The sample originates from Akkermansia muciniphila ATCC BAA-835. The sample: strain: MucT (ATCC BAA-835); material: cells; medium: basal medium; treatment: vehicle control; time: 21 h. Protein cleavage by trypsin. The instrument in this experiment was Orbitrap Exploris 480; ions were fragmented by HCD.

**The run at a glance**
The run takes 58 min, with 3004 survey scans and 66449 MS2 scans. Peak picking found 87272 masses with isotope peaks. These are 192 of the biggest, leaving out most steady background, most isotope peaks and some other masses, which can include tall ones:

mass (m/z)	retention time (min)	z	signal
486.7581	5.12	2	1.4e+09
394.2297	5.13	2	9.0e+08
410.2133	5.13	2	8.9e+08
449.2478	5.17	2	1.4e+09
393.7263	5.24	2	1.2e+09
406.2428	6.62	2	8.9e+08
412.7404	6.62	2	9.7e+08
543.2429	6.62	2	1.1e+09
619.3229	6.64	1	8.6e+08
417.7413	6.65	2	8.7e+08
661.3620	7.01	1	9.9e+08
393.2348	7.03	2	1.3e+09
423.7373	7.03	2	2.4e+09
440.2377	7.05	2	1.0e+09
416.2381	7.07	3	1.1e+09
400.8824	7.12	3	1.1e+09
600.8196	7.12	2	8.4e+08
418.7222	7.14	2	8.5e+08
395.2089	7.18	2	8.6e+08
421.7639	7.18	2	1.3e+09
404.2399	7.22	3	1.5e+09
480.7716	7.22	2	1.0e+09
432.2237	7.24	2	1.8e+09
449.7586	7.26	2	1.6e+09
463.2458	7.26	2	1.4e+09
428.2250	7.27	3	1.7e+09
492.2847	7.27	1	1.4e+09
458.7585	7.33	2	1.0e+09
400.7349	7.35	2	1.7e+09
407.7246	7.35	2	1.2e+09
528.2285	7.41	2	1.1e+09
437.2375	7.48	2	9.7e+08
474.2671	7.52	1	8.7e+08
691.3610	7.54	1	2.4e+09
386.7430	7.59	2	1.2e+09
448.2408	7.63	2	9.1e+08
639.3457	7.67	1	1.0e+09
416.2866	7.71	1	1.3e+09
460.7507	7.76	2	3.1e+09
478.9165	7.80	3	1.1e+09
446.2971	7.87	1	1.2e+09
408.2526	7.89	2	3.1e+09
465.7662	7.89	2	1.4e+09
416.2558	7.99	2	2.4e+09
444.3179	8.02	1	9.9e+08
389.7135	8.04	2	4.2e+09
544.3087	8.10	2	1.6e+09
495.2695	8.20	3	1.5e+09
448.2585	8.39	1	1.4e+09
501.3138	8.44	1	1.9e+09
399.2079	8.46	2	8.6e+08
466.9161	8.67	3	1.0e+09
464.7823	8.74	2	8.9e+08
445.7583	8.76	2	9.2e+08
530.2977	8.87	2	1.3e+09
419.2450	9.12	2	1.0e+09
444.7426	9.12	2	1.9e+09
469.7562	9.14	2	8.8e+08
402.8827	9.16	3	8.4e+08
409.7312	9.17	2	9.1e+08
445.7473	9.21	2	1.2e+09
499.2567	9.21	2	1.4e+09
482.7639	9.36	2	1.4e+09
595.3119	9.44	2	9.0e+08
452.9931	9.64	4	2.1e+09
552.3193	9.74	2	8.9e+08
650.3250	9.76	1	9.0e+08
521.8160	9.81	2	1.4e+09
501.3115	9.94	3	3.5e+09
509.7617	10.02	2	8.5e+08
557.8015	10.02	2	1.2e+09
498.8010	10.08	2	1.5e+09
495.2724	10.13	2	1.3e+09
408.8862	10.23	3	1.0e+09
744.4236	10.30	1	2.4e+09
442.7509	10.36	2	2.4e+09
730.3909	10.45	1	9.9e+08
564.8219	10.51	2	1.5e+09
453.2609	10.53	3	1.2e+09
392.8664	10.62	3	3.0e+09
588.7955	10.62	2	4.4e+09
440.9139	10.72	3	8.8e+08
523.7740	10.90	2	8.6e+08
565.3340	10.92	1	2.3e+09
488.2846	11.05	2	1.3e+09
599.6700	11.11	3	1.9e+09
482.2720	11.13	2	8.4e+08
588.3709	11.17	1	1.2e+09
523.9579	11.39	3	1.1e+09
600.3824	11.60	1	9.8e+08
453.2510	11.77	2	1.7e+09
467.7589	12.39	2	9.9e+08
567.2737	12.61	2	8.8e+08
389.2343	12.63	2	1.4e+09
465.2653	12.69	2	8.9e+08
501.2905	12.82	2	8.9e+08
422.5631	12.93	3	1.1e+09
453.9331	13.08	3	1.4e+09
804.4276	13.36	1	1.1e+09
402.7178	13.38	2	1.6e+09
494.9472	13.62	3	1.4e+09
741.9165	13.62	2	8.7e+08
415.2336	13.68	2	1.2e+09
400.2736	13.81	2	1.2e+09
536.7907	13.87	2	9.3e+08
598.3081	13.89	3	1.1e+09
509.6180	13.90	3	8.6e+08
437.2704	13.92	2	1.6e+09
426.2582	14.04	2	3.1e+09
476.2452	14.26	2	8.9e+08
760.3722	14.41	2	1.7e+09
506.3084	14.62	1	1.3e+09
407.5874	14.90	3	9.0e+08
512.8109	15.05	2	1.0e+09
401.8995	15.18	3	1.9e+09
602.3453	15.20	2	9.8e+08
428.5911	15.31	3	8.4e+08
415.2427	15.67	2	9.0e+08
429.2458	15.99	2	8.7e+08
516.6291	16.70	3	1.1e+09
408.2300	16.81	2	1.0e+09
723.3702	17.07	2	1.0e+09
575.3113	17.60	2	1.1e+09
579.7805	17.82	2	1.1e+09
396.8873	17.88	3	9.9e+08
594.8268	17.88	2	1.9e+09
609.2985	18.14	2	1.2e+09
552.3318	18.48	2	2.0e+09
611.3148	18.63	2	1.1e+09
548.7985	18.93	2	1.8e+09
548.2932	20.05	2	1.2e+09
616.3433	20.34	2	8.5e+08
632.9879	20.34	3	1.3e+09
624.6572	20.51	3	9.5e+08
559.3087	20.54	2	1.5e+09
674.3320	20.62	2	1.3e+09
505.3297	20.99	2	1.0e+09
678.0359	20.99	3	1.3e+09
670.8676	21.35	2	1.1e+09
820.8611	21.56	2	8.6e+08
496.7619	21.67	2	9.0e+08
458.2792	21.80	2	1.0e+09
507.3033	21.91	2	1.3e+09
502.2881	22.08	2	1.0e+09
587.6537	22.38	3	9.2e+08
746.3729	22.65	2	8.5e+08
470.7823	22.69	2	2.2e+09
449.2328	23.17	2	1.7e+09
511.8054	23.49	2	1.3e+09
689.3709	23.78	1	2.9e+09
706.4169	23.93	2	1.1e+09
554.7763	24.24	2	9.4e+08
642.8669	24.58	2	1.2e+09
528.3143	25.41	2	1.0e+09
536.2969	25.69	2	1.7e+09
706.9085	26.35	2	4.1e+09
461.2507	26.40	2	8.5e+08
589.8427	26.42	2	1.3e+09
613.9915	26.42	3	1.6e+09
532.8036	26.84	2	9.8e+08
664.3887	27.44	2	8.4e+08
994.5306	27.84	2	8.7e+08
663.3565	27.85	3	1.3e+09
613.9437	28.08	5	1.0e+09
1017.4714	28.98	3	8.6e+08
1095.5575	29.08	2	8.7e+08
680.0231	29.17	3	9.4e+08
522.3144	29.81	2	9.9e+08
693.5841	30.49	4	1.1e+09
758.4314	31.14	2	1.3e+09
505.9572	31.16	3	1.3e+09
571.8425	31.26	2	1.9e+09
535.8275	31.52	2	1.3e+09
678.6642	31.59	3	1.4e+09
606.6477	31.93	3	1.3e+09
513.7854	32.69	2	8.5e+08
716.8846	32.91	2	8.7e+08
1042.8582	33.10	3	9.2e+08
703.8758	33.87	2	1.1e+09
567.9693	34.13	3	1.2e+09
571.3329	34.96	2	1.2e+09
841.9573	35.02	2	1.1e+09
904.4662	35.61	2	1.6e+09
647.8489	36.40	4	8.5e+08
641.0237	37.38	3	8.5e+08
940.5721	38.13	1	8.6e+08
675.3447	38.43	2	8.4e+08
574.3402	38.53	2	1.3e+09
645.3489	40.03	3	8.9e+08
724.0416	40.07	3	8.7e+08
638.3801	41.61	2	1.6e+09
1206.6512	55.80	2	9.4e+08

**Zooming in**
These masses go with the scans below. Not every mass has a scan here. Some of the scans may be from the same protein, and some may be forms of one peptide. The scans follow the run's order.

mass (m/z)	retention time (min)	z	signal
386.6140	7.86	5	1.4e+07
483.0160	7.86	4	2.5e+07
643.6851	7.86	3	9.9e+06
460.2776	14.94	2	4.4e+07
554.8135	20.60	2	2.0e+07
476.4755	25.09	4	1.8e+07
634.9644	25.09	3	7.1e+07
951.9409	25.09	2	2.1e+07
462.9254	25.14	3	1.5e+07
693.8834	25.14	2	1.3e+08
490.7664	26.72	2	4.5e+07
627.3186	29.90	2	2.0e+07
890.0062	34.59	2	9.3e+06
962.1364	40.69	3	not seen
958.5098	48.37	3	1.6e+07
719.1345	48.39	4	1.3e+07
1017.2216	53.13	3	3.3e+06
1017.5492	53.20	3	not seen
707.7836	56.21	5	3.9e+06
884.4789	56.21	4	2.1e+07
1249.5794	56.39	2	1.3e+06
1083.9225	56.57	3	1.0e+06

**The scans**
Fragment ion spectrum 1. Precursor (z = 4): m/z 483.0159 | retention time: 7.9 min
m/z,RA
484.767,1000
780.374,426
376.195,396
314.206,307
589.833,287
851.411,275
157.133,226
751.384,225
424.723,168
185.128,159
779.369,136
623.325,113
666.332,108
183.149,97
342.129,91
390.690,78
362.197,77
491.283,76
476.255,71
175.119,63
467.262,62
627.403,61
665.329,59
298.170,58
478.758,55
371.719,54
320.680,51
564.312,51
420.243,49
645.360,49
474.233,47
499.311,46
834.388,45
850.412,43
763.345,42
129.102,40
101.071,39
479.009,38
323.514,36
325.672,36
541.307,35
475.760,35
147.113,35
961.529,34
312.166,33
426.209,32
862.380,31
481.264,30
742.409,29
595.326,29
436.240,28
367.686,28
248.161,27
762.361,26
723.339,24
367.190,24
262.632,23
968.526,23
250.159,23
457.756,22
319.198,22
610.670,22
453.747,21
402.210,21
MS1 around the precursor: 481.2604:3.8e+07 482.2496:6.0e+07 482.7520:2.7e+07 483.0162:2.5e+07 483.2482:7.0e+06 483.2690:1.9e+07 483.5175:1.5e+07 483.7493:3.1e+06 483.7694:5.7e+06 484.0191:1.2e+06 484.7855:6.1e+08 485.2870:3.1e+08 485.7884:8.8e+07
Possible peptides:
1. THREVQPIPEDKPARR (confidence 99%)
Source protein: RNA helicase (Amuc_0452, B2UNH8)
Peaks accounted for:
175.119 → y1
499.311 → y4
250.159 → y4²⁺
627.403 → y5
314.206 → y5²⁺
371.719 → y6²⁺
436.240 → y7²⁺
968.526 → y8
484.767 → y8²⁺
323.514 → y8³⁺
541.307 → y9²⁺
589.833 → y10²⁺
564.312 → y14³⁺
457.756 → y15⁴⁺
262.632 → b4²⁺
623.325 → b5
312.166 → b5²⁺
751.384 → b6
376.195 → b6²⁺
424.723 → b7²⁺
961.529 → b8
481.264 → b8²⁺
475.760 → y8-H2O²⁺
476.255 → y8-NH3²⁺
367.190 → b6-H2O²⁺
367.686 → b6-NH3²⁺
595.326 → a5
478.758 → parent-NH3⁴⁺
342.129 → internal PED
101.071 → Q immonium
479.009 → parent-NH3⁴⁺+i

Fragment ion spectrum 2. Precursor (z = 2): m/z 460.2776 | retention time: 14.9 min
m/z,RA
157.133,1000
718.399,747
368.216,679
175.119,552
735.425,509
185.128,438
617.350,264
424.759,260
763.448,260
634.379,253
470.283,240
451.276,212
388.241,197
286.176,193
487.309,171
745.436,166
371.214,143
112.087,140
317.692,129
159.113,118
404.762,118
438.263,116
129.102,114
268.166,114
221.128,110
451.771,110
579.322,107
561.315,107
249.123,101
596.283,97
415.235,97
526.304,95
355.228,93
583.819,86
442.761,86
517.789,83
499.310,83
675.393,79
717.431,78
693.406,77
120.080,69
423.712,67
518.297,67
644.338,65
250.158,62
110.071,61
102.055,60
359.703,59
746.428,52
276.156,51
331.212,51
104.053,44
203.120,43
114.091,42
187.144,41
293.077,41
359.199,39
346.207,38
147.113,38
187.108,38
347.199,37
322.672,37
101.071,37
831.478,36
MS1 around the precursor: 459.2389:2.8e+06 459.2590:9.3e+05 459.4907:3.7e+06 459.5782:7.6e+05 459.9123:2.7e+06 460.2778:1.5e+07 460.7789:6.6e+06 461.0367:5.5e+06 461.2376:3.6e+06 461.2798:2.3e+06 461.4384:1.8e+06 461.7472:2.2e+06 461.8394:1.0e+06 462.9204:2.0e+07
Possible peptides:
1. AITFVGRR (confidence 99%)
Source protein: RNA helicase (Amuc_0452, B2UNH8)
Peaks accounted for:
175.119 → y1
388.241 → y3
487.309 → y4
634.379 → y5
317.692 → y5²⁺
735.425 → y6
368.216 → y6²⁺
424.759 → y7²⁺
185.128 → b2
286.176 → b3
745.436 → b7
371.214 → y3-NH3
470.283 → y4-NH3
617.350 → y5-NH3
718.399 → y6-NH3
359.703 → y6-NH3²⁺
831.478 → y7-NH3
268.166 → b3-H2O
415.235 → b4-H2O
157.133 → a2
451.276 → parent-H2O²⁺
221.128 → internal TF-CO
249.123 → internal TF
112.087 → R-NH3 immonium
120.080 → F immonium

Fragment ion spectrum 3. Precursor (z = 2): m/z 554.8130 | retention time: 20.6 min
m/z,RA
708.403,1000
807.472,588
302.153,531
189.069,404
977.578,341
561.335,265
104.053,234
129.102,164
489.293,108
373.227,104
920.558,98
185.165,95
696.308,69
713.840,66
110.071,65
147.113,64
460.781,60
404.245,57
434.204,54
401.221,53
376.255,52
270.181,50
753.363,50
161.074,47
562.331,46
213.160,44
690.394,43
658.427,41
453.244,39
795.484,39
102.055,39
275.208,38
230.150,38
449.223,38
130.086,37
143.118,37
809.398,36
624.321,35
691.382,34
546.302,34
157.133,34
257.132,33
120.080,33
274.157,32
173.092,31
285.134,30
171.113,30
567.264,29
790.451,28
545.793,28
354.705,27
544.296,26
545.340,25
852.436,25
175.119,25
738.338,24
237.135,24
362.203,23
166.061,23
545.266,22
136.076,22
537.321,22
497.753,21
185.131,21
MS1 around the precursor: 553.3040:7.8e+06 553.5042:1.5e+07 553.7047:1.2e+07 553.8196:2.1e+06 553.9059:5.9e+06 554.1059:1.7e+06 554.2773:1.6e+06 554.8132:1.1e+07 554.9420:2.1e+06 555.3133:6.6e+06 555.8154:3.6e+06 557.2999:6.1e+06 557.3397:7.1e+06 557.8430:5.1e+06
Possible peptides:
1. MGLVFANTKK (confidence 99%)
Source protein: RNA helicase (Amuc_0452, B2UNH8)
Peaks accounted for:
147.113 → y1
275.208 → y2
376.255 → y3
561.335 → y5
708.403 → y6
354.705 → y6²⁺
807.472 → y7
920.558 → y8
460.781 → y8²⁺
977.578 → y9
489.293 → y9²⁺
189.069 → b2
302.153 → b3
401.221 → b4
129.102 → y1-H2O
130.086 → y1-NH3
690.394 → y6-H2O
691.382 → y6-NH3
790.451 → y7-NH3
161.074 → a2
274.157 → a3
373.227 → a4
546.302 → parent-NH3²⁺
143.118 → internal GL-CO
171.113 → internal GL
185.165 → internal LV-CO
213.160 → internal LV
230.150 → internal TK
270.181 → internal GLV
434.204 → internal FANT
104.053 → M immonium
120.080 → F immonium

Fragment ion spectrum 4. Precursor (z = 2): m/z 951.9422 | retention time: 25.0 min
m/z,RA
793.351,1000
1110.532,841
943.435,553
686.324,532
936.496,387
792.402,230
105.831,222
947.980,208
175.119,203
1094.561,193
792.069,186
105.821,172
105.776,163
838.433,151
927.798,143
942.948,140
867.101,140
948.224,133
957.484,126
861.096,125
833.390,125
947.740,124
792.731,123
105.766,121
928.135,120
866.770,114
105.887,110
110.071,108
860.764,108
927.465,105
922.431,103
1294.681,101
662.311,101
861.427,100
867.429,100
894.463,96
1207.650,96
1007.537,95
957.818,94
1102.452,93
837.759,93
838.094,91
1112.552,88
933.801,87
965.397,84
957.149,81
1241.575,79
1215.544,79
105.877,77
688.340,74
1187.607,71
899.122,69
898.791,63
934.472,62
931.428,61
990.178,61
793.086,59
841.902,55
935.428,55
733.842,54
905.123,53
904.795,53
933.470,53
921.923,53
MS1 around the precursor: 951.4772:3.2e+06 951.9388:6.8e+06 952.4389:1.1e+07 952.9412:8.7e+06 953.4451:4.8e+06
Possible peptides:
1. GYPVDRLHGDMPQMMR (confidence 99%)
Source protein: RNA helicase (Amuc_0452, B2UNH8)
Peaks accounted for:
175.119 → y1
662.311 → y5
793.351 → y6
965.397 → y8
1102.452 → y9
1215.544 → y10
686.324 → y11²⁺
841.902 → y14²⁺
688.340 → b6
1110.532 → b10
1241.575 → b11
733.842 → b13²⁺
833.390 → y14-NH3²⁺
943.435 → parent-NH3²⁺
110.071 → H immonium

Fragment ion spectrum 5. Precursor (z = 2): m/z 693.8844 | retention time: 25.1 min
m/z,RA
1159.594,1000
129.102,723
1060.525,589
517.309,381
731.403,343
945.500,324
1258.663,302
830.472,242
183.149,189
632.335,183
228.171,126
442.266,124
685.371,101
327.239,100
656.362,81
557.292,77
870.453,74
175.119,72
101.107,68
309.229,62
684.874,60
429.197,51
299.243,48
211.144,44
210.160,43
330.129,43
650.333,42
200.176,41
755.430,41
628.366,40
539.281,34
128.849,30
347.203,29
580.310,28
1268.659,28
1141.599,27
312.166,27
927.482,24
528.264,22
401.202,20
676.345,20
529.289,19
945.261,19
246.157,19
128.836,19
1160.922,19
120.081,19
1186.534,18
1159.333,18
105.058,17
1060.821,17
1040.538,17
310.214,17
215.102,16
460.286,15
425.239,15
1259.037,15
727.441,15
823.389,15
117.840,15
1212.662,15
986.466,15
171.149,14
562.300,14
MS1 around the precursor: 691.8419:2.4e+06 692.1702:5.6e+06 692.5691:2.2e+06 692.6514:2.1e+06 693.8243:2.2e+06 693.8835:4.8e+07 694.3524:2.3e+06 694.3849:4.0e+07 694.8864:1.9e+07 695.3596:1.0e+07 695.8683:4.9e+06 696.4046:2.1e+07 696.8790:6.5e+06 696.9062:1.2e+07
Possible peptides:
1. KVVDDVVDGLTAR (confidence 99%)
Source protein: RNA helicase (Amuc_0452, B2UNH8)
Peaks accounted for:
175.119 → y1
246.157 → y2
347.203 → y3
460.286 → y4
517.309 → y5
632.335 → y6
731.403 → y7
830.472 → y8
945.500 → y9
1060.525 → y10
1159.594 → y11
1258.663 → y12
228.171 → b2
327.239 → b3
442.266 → b4
557.292 → b5
656.362 → b6
755.430 → b7
870.453 → b8
927.482 → b9
1141.599 → b11
210.160 → b2-H2O
211.144 → b2-NH3
309.229 → b3-H2O
310.214 → b3-NH3
425.239 → b4-NH3
539.281 → b5-H2O
562.300 → b11-H2O²⁺
101.107 → a1
200.176 → a2
299.243 → a3
628.366 → a6
684.874 → parent-H2O²⁺
685.371 → parent-NH3²⁺
215.102 → internal VD
330.129 → internal VDD
429.197 → internal VVDD

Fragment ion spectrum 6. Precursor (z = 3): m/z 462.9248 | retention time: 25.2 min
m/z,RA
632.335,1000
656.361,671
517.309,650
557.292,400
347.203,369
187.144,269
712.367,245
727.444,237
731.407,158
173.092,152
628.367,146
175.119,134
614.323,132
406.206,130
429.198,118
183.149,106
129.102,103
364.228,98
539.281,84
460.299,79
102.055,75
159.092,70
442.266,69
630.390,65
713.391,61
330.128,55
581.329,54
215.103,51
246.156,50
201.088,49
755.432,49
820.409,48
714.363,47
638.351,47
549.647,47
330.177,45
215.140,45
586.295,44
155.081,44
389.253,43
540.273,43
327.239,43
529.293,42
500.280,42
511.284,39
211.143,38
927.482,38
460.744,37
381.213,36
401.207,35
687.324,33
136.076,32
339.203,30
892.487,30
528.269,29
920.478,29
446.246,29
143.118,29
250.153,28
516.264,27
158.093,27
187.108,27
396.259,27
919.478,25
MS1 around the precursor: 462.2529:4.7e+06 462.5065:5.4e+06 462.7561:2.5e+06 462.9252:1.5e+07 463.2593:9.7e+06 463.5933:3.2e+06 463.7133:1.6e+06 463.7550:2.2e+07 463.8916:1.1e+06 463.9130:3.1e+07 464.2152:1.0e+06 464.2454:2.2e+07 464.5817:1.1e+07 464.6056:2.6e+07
The same neutral mass as scan 5, in a different charge state and at about the same time. The peaks in common include scan 5's b7, b9, y1, y2, y3, y5, y6 and y7.
Possible peptides:
1. KVVDDVVDGLTAR (confidence 99%)
Source protein: RNA helicase (Amuc_0452, B2UNH8)
Peaks accounted for:
175.119 → y1
246.156 → y2
347.203 → y3
517.309 → y5
632.335 → y6
731.407 → y7
327.239 → b3
442.266 → b4
557.292 → b5
656.361 → b6
755.432 → b7
927.482 → b9
158.093 → y1-NH3
330.177 → y3-NH3
500.280 → y5-NH3
250.153 → y5-H2O²⁺
614.323 → y6-H2O
713.391 → y7-H2O
211.143 → b2-NH3
539.281 → b5-H2O
638.351 → b6-H2O
628.367 → a6
155.081 → internal TA-H2O
173.092 → internal TA
187.108 → internal VD-CO
187.144 → internal LT-CO
215.103 → internal VD
215.140 → internal LT
330.128 → internal VDD
429.198 → internal VVDD

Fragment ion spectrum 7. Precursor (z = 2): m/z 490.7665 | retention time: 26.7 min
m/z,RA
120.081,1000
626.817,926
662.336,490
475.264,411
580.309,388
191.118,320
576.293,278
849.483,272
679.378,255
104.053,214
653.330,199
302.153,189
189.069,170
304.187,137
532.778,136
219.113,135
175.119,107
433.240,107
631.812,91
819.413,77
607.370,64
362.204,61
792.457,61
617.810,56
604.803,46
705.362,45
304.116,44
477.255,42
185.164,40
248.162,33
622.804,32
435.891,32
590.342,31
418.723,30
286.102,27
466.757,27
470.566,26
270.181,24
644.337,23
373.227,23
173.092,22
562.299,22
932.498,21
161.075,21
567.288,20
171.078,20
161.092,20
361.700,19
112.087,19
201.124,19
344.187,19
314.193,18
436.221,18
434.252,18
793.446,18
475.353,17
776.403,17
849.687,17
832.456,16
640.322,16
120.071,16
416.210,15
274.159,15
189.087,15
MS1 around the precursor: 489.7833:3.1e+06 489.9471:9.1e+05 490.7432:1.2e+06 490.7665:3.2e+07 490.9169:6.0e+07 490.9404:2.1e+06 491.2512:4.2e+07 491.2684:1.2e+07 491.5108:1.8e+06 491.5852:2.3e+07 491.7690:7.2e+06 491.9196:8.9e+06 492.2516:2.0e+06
Relative to scan 3, the neutral mass is about 128.09 Da lighter. The peaks in common include that scan's b2 and b3. Moved by the same mass: scan 3's y3 to 248.162 (y2 here), y5 to 433.240 (y4 here), y6 to 580.309 (y5 here), y7 to 679.378 (y6 here), y8 to 792.457 (y7 here).
Possible peptides:
1. MGLVFANTK (confidence 99%)
Source protein: RNA helicase (Amuc_0452, B2UNH8)
Peaks accounted for:
248.162 → y2
362.204 → y3
433.240 → y4
580.309 → y5
679.378 → y6
792.457 → y7
849.483 → y8
189.069 → b2
302.153 → b3
416.210 → y4-NH3
562.299 → y5-H2O
832.456 → y8-NH3
161.075 → a2
274.159 → a3
191.118 → internal FA-CO
219.113 → internal FA
270.181 → internal GLV
104.053 → M immonium
120.081 → F immonium

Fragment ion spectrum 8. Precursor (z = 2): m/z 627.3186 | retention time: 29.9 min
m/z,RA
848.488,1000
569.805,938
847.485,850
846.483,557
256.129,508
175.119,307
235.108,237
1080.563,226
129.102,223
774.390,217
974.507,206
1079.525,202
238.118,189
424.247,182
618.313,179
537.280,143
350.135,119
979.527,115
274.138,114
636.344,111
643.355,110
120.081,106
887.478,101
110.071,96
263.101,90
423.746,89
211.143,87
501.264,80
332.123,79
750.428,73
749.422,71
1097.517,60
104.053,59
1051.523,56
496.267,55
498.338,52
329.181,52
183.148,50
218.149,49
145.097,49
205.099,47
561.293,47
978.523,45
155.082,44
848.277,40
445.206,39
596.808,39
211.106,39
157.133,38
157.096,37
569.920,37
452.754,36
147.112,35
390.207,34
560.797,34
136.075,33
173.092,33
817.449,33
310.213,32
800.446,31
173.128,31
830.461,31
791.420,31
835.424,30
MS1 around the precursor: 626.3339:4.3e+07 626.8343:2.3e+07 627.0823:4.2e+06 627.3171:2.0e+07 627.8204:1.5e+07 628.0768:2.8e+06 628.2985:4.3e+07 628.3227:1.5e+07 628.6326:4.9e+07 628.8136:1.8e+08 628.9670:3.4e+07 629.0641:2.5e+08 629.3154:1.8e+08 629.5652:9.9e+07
Possible peptides:
1. DFSLMSRIER (confidence 99%)
Source protein: RNA helicase (Amuc_0452, B2UNH8)
Peaks accounted for:
175.119 → y1
791.420 → y6
452.754 → y7²⁺
496.267 → y8²⁺
569.805 → y9²⁺
263.101 → b2
350.135 → b3
1079.525 → b9
643.355 → y5-NH3
774.390 → y6-NH3
887.478 → y7-NH3
974.507 → y8-NH3
560.797 → y9-H2O²⁺
561.293 → y9-NH3²⁺
332.123 → b3-H2O
445.206 → b4-H2O
235.108 → a2
1051.523 → a9
618.313 → parent-H2O²⁺
104.053 → M immonium
120.081 → F immonium
Probable co-eluting peptide: ATTMPLVFQSR/2 at m/z 625.83, with b2 173.092, b3 274.138, y3 390.207, y4 537.280, y5 636.344, y7 846.483

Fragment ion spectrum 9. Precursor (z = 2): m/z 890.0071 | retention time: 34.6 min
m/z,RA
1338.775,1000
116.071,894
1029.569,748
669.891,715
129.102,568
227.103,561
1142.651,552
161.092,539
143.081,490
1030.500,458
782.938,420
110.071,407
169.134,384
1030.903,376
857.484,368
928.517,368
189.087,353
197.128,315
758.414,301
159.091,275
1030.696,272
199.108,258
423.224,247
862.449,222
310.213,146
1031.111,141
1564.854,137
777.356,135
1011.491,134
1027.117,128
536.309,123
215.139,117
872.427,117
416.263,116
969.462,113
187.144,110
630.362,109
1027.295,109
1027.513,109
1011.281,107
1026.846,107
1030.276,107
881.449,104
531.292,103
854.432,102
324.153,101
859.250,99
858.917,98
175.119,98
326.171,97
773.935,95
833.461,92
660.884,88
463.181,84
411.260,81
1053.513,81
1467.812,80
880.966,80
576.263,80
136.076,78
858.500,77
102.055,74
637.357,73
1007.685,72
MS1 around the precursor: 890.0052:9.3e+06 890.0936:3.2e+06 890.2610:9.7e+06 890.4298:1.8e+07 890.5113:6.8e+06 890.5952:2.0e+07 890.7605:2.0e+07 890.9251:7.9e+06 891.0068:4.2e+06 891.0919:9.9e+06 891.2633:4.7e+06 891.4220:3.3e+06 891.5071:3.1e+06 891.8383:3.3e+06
Possible peptides:
1. LTPEPVLTAVQVDQLR (confidence 99%)
Source protein: RNA helicase (Amuc_0452, B2UNH8)
Peaks accounted for:
175.119 → y1
416.263 → y3
531.292 → y4
630.362 → y5
758.414 → y6
857.484 → y7
928.517 → y8
1029.569 → y9
1142.651 → y10
1338.775 → y12
669.891 → y12²⁺
1467.812 → y13
1564.854 → y14
782.938 → y14²⁺
833.461 → y15²⁺
215.139 → b2
637.357 → b6
660.884 → y12-H2O²⁺
773.935 → y14-H2O²⁺
197.128 → b2-H2O
423.224 → b4-H2O
187.144 → a2
199.108 → internal TP
227.103 → internal PE
310.213 → internal PVL
324.153 → internal PEP
326.171 → internal EPV
411.260 → internal PVLT
536.309 → internal PEPVL
102.055 → E immonium

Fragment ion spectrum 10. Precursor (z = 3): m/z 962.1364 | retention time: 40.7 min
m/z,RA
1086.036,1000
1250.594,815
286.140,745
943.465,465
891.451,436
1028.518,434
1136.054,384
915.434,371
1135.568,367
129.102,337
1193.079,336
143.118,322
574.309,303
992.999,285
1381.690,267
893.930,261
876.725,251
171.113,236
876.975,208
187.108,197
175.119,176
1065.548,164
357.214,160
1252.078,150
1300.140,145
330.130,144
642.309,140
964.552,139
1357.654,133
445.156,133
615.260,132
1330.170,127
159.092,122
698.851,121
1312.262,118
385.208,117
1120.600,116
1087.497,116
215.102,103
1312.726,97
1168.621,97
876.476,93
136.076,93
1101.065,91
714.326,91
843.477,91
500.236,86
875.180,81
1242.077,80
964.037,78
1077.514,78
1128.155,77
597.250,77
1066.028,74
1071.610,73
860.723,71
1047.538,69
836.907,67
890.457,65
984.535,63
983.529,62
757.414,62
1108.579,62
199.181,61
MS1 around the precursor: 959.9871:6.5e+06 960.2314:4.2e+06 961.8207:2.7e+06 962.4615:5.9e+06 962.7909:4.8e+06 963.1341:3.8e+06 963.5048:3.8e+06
Possible peptides:
1. GLDVDDVDAVVNFELPRDPEDYVHR (confidence 90%)
Source protein: RNA helicase (Amuc_0452, B2UNH8)
Peaks accounted for:
175.119 → y1
574.309 → y4
915.434 → y7
642.309 → y10²⁺
698.851 → y11²⁺
836.907 → y13²⁺
893.930 → y14²⁺
943.465 → y15²⁺
992.999 → y16²⁺
1028.518 → y17²⁺
1086.036 → y18²⁺
1135.568 → y19²⁺
1193.079 → y20²⁺
1250.594 → y21²⁺
1300.140 → y22²⁺
1357.654 → y23²⁺
171.113 → b2
286.140 → b3
385.208 → b4
500.236 → b5
615.260 → b6
714.326 → b7
1077.514 → y18-NH3²⁺
1242.077 → y21-NH3²⁺
597.250 → b6-H2O
143.118 → a2
357.214 → a4
187.108 → internal DV-CO
215.102 → internal DV
330.130 → internal DVD
445.156 → internal DVDD
136.076 → Y immonium

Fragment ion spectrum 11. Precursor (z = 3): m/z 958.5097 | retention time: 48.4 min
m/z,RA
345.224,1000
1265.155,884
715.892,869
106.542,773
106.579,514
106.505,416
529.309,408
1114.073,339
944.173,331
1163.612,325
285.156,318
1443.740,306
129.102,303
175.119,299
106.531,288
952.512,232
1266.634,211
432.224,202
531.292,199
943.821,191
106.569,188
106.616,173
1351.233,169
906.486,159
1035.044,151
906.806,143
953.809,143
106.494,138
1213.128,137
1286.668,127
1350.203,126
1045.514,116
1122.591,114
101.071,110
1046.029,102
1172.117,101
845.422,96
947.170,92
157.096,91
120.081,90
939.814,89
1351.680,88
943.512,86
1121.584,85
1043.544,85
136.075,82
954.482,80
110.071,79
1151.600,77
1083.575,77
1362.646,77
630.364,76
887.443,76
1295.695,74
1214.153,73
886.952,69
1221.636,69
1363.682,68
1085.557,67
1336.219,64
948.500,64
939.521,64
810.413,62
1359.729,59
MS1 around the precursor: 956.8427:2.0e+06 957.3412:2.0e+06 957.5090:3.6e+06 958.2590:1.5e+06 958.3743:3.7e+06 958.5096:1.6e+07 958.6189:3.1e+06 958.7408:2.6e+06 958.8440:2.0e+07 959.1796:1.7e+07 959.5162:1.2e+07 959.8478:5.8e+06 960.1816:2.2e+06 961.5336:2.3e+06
Possible peptides:
1. GVQFVVGTPGRVMDLMESGALRLDGLR (confidence 90%)
Source protein: RNA helicase (Amuc_0452, B2UNH8)
Peaks accounted for:
175.119 → y1
345.224 → y3
529.309 → y10²⁺
715.892 → y13²⁺
1043.544 → y19²⁺
1122.591 → y21²⁺
1172.117 → y22²⁺
157.096 → b2
285.156 → b3
432.224 → b4
531.292 → b5
630.364 → b6
1443.740 → b14
1265.155 → b24²⁺
1350.203 → b26²⁺
1035.044 → y19-NH3²⁺
1085.557 → y20-NH3²⁺
1114.073 → y21-NH3²⁺
1163.612 → y22-NH3²⁺
1213.128 → y23-NH3²⁺
1286.668 → y24-NH3²⁺
129.102 → a2
952.512 → parent-H2O³⁺
101.071 → Q immonium
120.081 → F immonium

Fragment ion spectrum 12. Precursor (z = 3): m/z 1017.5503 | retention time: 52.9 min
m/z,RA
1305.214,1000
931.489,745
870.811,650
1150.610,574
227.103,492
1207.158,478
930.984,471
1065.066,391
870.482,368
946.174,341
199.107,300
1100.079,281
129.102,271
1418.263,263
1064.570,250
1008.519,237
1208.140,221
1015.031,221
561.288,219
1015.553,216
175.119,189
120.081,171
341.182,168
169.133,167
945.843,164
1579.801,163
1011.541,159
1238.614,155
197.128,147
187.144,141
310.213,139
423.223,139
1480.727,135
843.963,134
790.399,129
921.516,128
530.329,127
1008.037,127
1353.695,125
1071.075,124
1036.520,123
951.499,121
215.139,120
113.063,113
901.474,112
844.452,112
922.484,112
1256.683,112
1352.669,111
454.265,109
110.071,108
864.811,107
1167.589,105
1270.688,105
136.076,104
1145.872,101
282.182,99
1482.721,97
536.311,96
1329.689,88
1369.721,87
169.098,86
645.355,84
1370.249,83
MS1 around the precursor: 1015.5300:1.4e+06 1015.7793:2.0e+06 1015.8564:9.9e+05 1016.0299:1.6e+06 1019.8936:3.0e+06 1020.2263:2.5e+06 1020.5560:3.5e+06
Possible peptides:
1. LTPEPVLTAVQVDQLRTESLVDDILER via the M+1 peak (confidence 99%)
Source protein: RNA helicase (Amuc_0452, B2UNH8)
Peaks accounted for:
175.119 → y1
530.329 → y4
645.355 → y5
843.963 → y14²⁺
901.474 → y15²⁺
1015.031 → y17²⁺
1064.570 → y18²⁺
1100.079 → y19²⁺
1150.610 → y20²⁺
1207.158 → y21²⁺
1256.683 → y22²⁺
1305.214 → y23²⁺
1369.721 → y24²⁺
1418.263 → y25²⁺
945.843 → y25³⁺
215.139 → b2
197.128 → b2-H2O
423.223 → b4-H2O
187.144 → a2
1011.541 → parent-NH3³⁺
310.213 → internal PVL
536.311 → internal PEPVL
946.174 → y25³⁺+i
1065.066 → y18²⁺+i

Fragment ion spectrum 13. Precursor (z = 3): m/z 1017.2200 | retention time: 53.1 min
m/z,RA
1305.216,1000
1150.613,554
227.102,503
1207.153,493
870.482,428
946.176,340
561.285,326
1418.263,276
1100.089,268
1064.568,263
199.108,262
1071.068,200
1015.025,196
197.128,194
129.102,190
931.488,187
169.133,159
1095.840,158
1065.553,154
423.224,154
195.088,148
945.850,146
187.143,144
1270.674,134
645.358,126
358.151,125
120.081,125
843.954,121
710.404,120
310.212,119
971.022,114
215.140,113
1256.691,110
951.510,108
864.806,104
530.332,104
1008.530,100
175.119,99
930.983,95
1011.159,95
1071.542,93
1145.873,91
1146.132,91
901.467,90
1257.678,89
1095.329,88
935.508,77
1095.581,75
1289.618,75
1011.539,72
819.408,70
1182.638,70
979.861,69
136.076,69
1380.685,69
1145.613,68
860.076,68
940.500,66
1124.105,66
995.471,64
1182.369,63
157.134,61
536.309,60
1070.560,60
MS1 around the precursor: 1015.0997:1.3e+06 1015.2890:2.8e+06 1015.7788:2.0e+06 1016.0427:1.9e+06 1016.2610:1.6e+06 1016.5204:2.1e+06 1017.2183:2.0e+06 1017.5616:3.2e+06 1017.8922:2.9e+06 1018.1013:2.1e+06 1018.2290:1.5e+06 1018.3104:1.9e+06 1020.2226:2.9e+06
Against scan 9, the neutral mass is about 1270.64 Da heavier. Recurring here: scan 9's b2 and y1. Shifted by that mass, divided by the ion's charge: scan 9's y12²⁺ to 1305.216 (y23²⁺ here), y14²⁺ to 1418.263 (y25²⁺ here).
Possible peptides:
1. LTPEPVLTAVQVDQLRTESLVDDILER (confidence 99%)
Source protein: RNA helicase (Amuc_0452, B2UNH8)
Peaks accounted for:
175.119 → y1
530.332 → y4
645.358 → y5
843.954 → y14²⁺
901.467 → y15²⁺
1015.025 → y17²⁺
1064.568 → y18²⁺
1100.089 → y19²⁺
1150.613 → y20²⁺
1207.153 → y21²⁺
1256.691 → y22²⁺
1305.216 → y23²⁺
1418.263 → y25²⁺
945.850 → y25³⁺
215.140 → b2
197.128 → b2-H2O
423.224 → b4-H2O
187.143 → a2
1011.539 → parent-NH3³⁺
199.108 → internal TP
227.102 → internal PE
310.212 → internal PVL
536.309 → internal PEPVL
946.176 → y25³⁺+i

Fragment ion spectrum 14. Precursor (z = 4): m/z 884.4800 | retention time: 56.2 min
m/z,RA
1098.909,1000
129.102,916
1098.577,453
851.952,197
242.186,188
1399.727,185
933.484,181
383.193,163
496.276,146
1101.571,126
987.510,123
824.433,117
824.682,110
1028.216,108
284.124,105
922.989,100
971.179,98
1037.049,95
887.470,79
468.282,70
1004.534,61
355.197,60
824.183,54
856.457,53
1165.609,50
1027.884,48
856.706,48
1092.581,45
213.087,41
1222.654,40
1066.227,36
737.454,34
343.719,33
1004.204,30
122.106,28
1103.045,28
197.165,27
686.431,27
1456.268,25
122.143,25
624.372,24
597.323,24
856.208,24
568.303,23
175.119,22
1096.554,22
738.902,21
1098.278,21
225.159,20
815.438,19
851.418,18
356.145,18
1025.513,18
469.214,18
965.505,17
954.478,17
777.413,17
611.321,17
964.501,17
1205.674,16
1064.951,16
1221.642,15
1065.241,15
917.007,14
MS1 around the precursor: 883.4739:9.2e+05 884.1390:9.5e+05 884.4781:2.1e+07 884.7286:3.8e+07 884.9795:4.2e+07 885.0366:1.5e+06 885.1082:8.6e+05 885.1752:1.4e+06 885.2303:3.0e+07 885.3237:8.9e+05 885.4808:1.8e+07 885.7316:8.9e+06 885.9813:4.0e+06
Possible peptides:
1. LKPDAVLPEELKEVEAAPEAMAAALFDLLRER (confidence 99%)
Source protein: RNA helicase (Amuc_0452, B2UNH8)
Peaks accounted for:
175.119 → y1
686.431 → y5
343.719 → y5²⁺
738.902 → y13²⁺
851.952 → y15²⁺
568.303 → y15³⁺
887.470 → y16²⁺
922.989 → y17²⁺
987.510 → y18²⁺
1037.049 → y19²⁺
1101.571 → y20²⁺
1165.609 → y21²⁺
777.413 → y21³⁺
1399.727 → y25²⁺
933.484 → y25³⁺
1456.268 → y26²⁺
971.179 → y26³⁺
1004.204 → y27³⁺
1027.884 → y28³⁺
1066.227 → y29³⁺
1098.577 → y30³⁺
824.183 → y30⁴⁺
856.208 → y31⁴⁺
242.186 → b2
624.372 → b6
737.454 → b7
1205.674 → b11
917.007 → b17²⁺
225.159 → b2-NH3
284.124 → internal PDA
356.145 → internal PEE
383.193 → internal PDAV
496.276 → internal PDAVL
597.323 → internal PEELK
824.433 → y30⁴⁺+i
824.682 → y30⁴⁺+2i
856.457 → y31⁴⁺+i
856.706 → y31⁴⁺+2i
1004.534 → y27³⁺+i
1028.216 → y28³⁺+i
1098.909 → y30³⁺+i

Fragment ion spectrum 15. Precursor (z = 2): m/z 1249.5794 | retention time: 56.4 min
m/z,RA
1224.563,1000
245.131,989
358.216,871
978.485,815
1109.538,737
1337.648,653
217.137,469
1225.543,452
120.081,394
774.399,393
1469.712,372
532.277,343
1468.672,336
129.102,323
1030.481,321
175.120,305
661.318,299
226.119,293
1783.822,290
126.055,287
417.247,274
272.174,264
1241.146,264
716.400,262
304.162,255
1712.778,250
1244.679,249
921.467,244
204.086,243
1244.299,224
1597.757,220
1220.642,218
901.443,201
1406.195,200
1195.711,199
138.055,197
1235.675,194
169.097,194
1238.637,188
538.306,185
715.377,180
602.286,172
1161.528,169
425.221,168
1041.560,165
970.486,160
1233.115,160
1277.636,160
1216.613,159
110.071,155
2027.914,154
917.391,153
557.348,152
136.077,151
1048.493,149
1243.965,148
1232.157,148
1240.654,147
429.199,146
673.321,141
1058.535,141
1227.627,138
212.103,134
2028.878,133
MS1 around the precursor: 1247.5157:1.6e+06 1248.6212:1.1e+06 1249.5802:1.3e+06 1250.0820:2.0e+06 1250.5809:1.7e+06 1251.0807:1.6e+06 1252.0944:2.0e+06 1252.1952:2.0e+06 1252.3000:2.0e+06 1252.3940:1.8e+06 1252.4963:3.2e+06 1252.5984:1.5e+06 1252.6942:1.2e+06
Possible peptides:
1. MLILDEADEMLDMGFLEDIER (confidence 99%)
Source protein: RNA helicase (Amuc_0452, B2UNH8)
Peaks accounted for:
175.120 → y1
304.162 → y2
417.247 → y3
532.277 → y4
661.318 → y5
774.399 → y6
921.467 → y7
978.485 → y8
1109.538 → y9
1224.563 → y10
1337.648 → y11
1468.672 → y12
1712.778 → y14
1783.822 → y15
245.131 → b2
358.216 → b3
715.377 → b6
901.443 → b8
1030.481 → b9
1161.528 → b10
217.137 → a2
429.199 → internal LDEA
120.081 → F immonium

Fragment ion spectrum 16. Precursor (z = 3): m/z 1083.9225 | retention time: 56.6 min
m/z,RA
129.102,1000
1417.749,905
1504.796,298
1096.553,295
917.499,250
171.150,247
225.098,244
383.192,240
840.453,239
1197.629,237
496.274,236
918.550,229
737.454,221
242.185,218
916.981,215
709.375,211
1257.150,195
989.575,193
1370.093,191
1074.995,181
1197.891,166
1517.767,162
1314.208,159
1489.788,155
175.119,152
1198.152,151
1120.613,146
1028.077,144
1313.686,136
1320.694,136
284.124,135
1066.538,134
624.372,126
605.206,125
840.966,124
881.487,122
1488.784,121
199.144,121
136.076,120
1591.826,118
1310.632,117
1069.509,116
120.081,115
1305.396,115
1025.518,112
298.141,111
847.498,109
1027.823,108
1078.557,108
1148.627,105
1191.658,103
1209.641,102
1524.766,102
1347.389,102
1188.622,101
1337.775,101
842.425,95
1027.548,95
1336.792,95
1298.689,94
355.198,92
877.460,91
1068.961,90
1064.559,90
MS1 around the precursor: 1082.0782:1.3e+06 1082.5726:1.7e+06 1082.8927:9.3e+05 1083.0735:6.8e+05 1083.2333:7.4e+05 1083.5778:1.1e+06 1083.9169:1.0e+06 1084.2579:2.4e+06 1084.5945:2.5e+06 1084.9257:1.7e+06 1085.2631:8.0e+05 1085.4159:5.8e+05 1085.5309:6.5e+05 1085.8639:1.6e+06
Relative to scan 14, this peptide measures about 285.15 Da lighter. Recurring here: that scan's b2, b6, b7 and y1. Moved by the same mass, divided by the ion's charge: that scan's y15²⁺ to 709.375 (y13²⁺ here), y25²⁺ to 1257.150 (y23²⁺ here), y26²⁺ to 1313.686 (y24²⁺ here).
Possible peptides:
1. LKPDAVLPEELKEVEAAPEAMAAALFDLLR (confidence 90%)
Source protein: RNA helicase (Amuc_0452, B2UNH8)
Peaks accounted for:
175.119 → y1
847.498 → y7
918.550 → y8
989.575 → y9
1120.613 → y10
1191.658 → y11
1320.694 → y12
1417.749 → y13
709.375 → y13²⁺
1488.784 → y14
1257.150 → y23²⁺
1313.686 → y24²⁺
1504.796 → y28²⁺
242.185 → b2
624.372 → b6
737.454 → b7
881.487 → b16²⁺
284.124 → internal PDA
298.141 → internal APE
383.192 → internal PDAV
496.274 → internal PDAVL
120.081 → F immonium
1489.788 → y14+i

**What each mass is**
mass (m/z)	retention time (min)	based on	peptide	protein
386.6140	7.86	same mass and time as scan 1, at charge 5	THREVQPIPEDKPARR	RNA helicase (B2UNH8)
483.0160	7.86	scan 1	THREVQPIPEDKPARR	RNA helicase (B2UNH8)
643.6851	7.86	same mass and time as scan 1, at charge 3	THREVQPIPEDKPARR	RNA helicase (B2UNH8)
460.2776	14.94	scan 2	AITFVGRR	RNA helicase (B2UNH8)
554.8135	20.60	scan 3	MGLVFANTKK	RNA helicase (B2UNH8)
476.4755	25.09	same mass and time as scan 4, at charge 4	GYPVDRLHGDMPQMMR	RNA helicase (B2UNH8)
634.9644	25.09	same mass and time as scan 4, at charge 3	GYPVDRLHGDMPQMMR	RNA helicase (B2UNH8)
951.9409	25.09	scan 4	GYPVDRLHGDMPQMMR	RNA helicase (B2UNH8)
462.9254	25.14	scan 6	KVVDDVVDGLTAR	RNA helicase (B2UNH8)
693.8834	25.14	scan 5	KVVDDVVDGLTAR	RNA helicase (B2UNH8)
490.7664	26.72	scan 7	MGLVFANTK	RNA helicase (B2UNH8)
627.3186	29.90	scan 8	DFSLMSRIER	RNA helicase (B2UNH8)
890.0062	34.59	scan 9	LTPEPVLTAVQVDQLR	RNA helicase (B2UNH8)
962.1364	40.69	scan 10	GLDVDDVDAVVNFELPRDPEDYVHR	RNA helicase (B2UNH8)
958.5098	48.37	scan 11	GVQFVVGTPGRVMDLMESGALRLDGLR	RNA helicase (B2UNH8)
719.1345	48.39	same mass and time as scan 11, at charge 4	GVQFVVGTPGRVMDLMESGALRLDGLR	RNA helicase (B2UNH8)
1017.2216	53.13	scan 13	LTPEPVLTAVQVDQLRTESLVDDILER	RNA helicase (B2UNH8)
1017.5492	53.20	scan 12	LTPEPVLTAVQVDQLRTESLVDDILER via the M+1 peak	RNA helicase (B2UNH8)
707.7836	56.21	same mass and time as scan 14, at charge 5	LKPDAVLPEELKEVEAAPEAMAAALFDLLRER	RNA helicase (B2UNH8)
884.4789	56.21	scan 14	LKPDAVLPEELKEVEAAPEAMAAALFDLLRER	RNA helicase (B2UNH8)
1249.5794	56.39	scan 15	MLILDEADEMLDMGFLEDIER	RNA helicase (B2UNH8)
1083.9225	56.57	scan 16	LKPDAVLPEELKEVEAAPEAMAAALFDLLR	RNA helicase (B2UNH8)

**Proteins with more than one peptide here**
- Scans 1, 2, 3, 4, 5, 6, 7, 8, 9, 10, 11, 12, 13, 14, 15 and 16: 14 peptides of RNA helicase (Amuc_0452, B2UNH8). These scans cover residues 124-171, 246-283, 307-331, 344-361 and 367-441 of its 604 residues.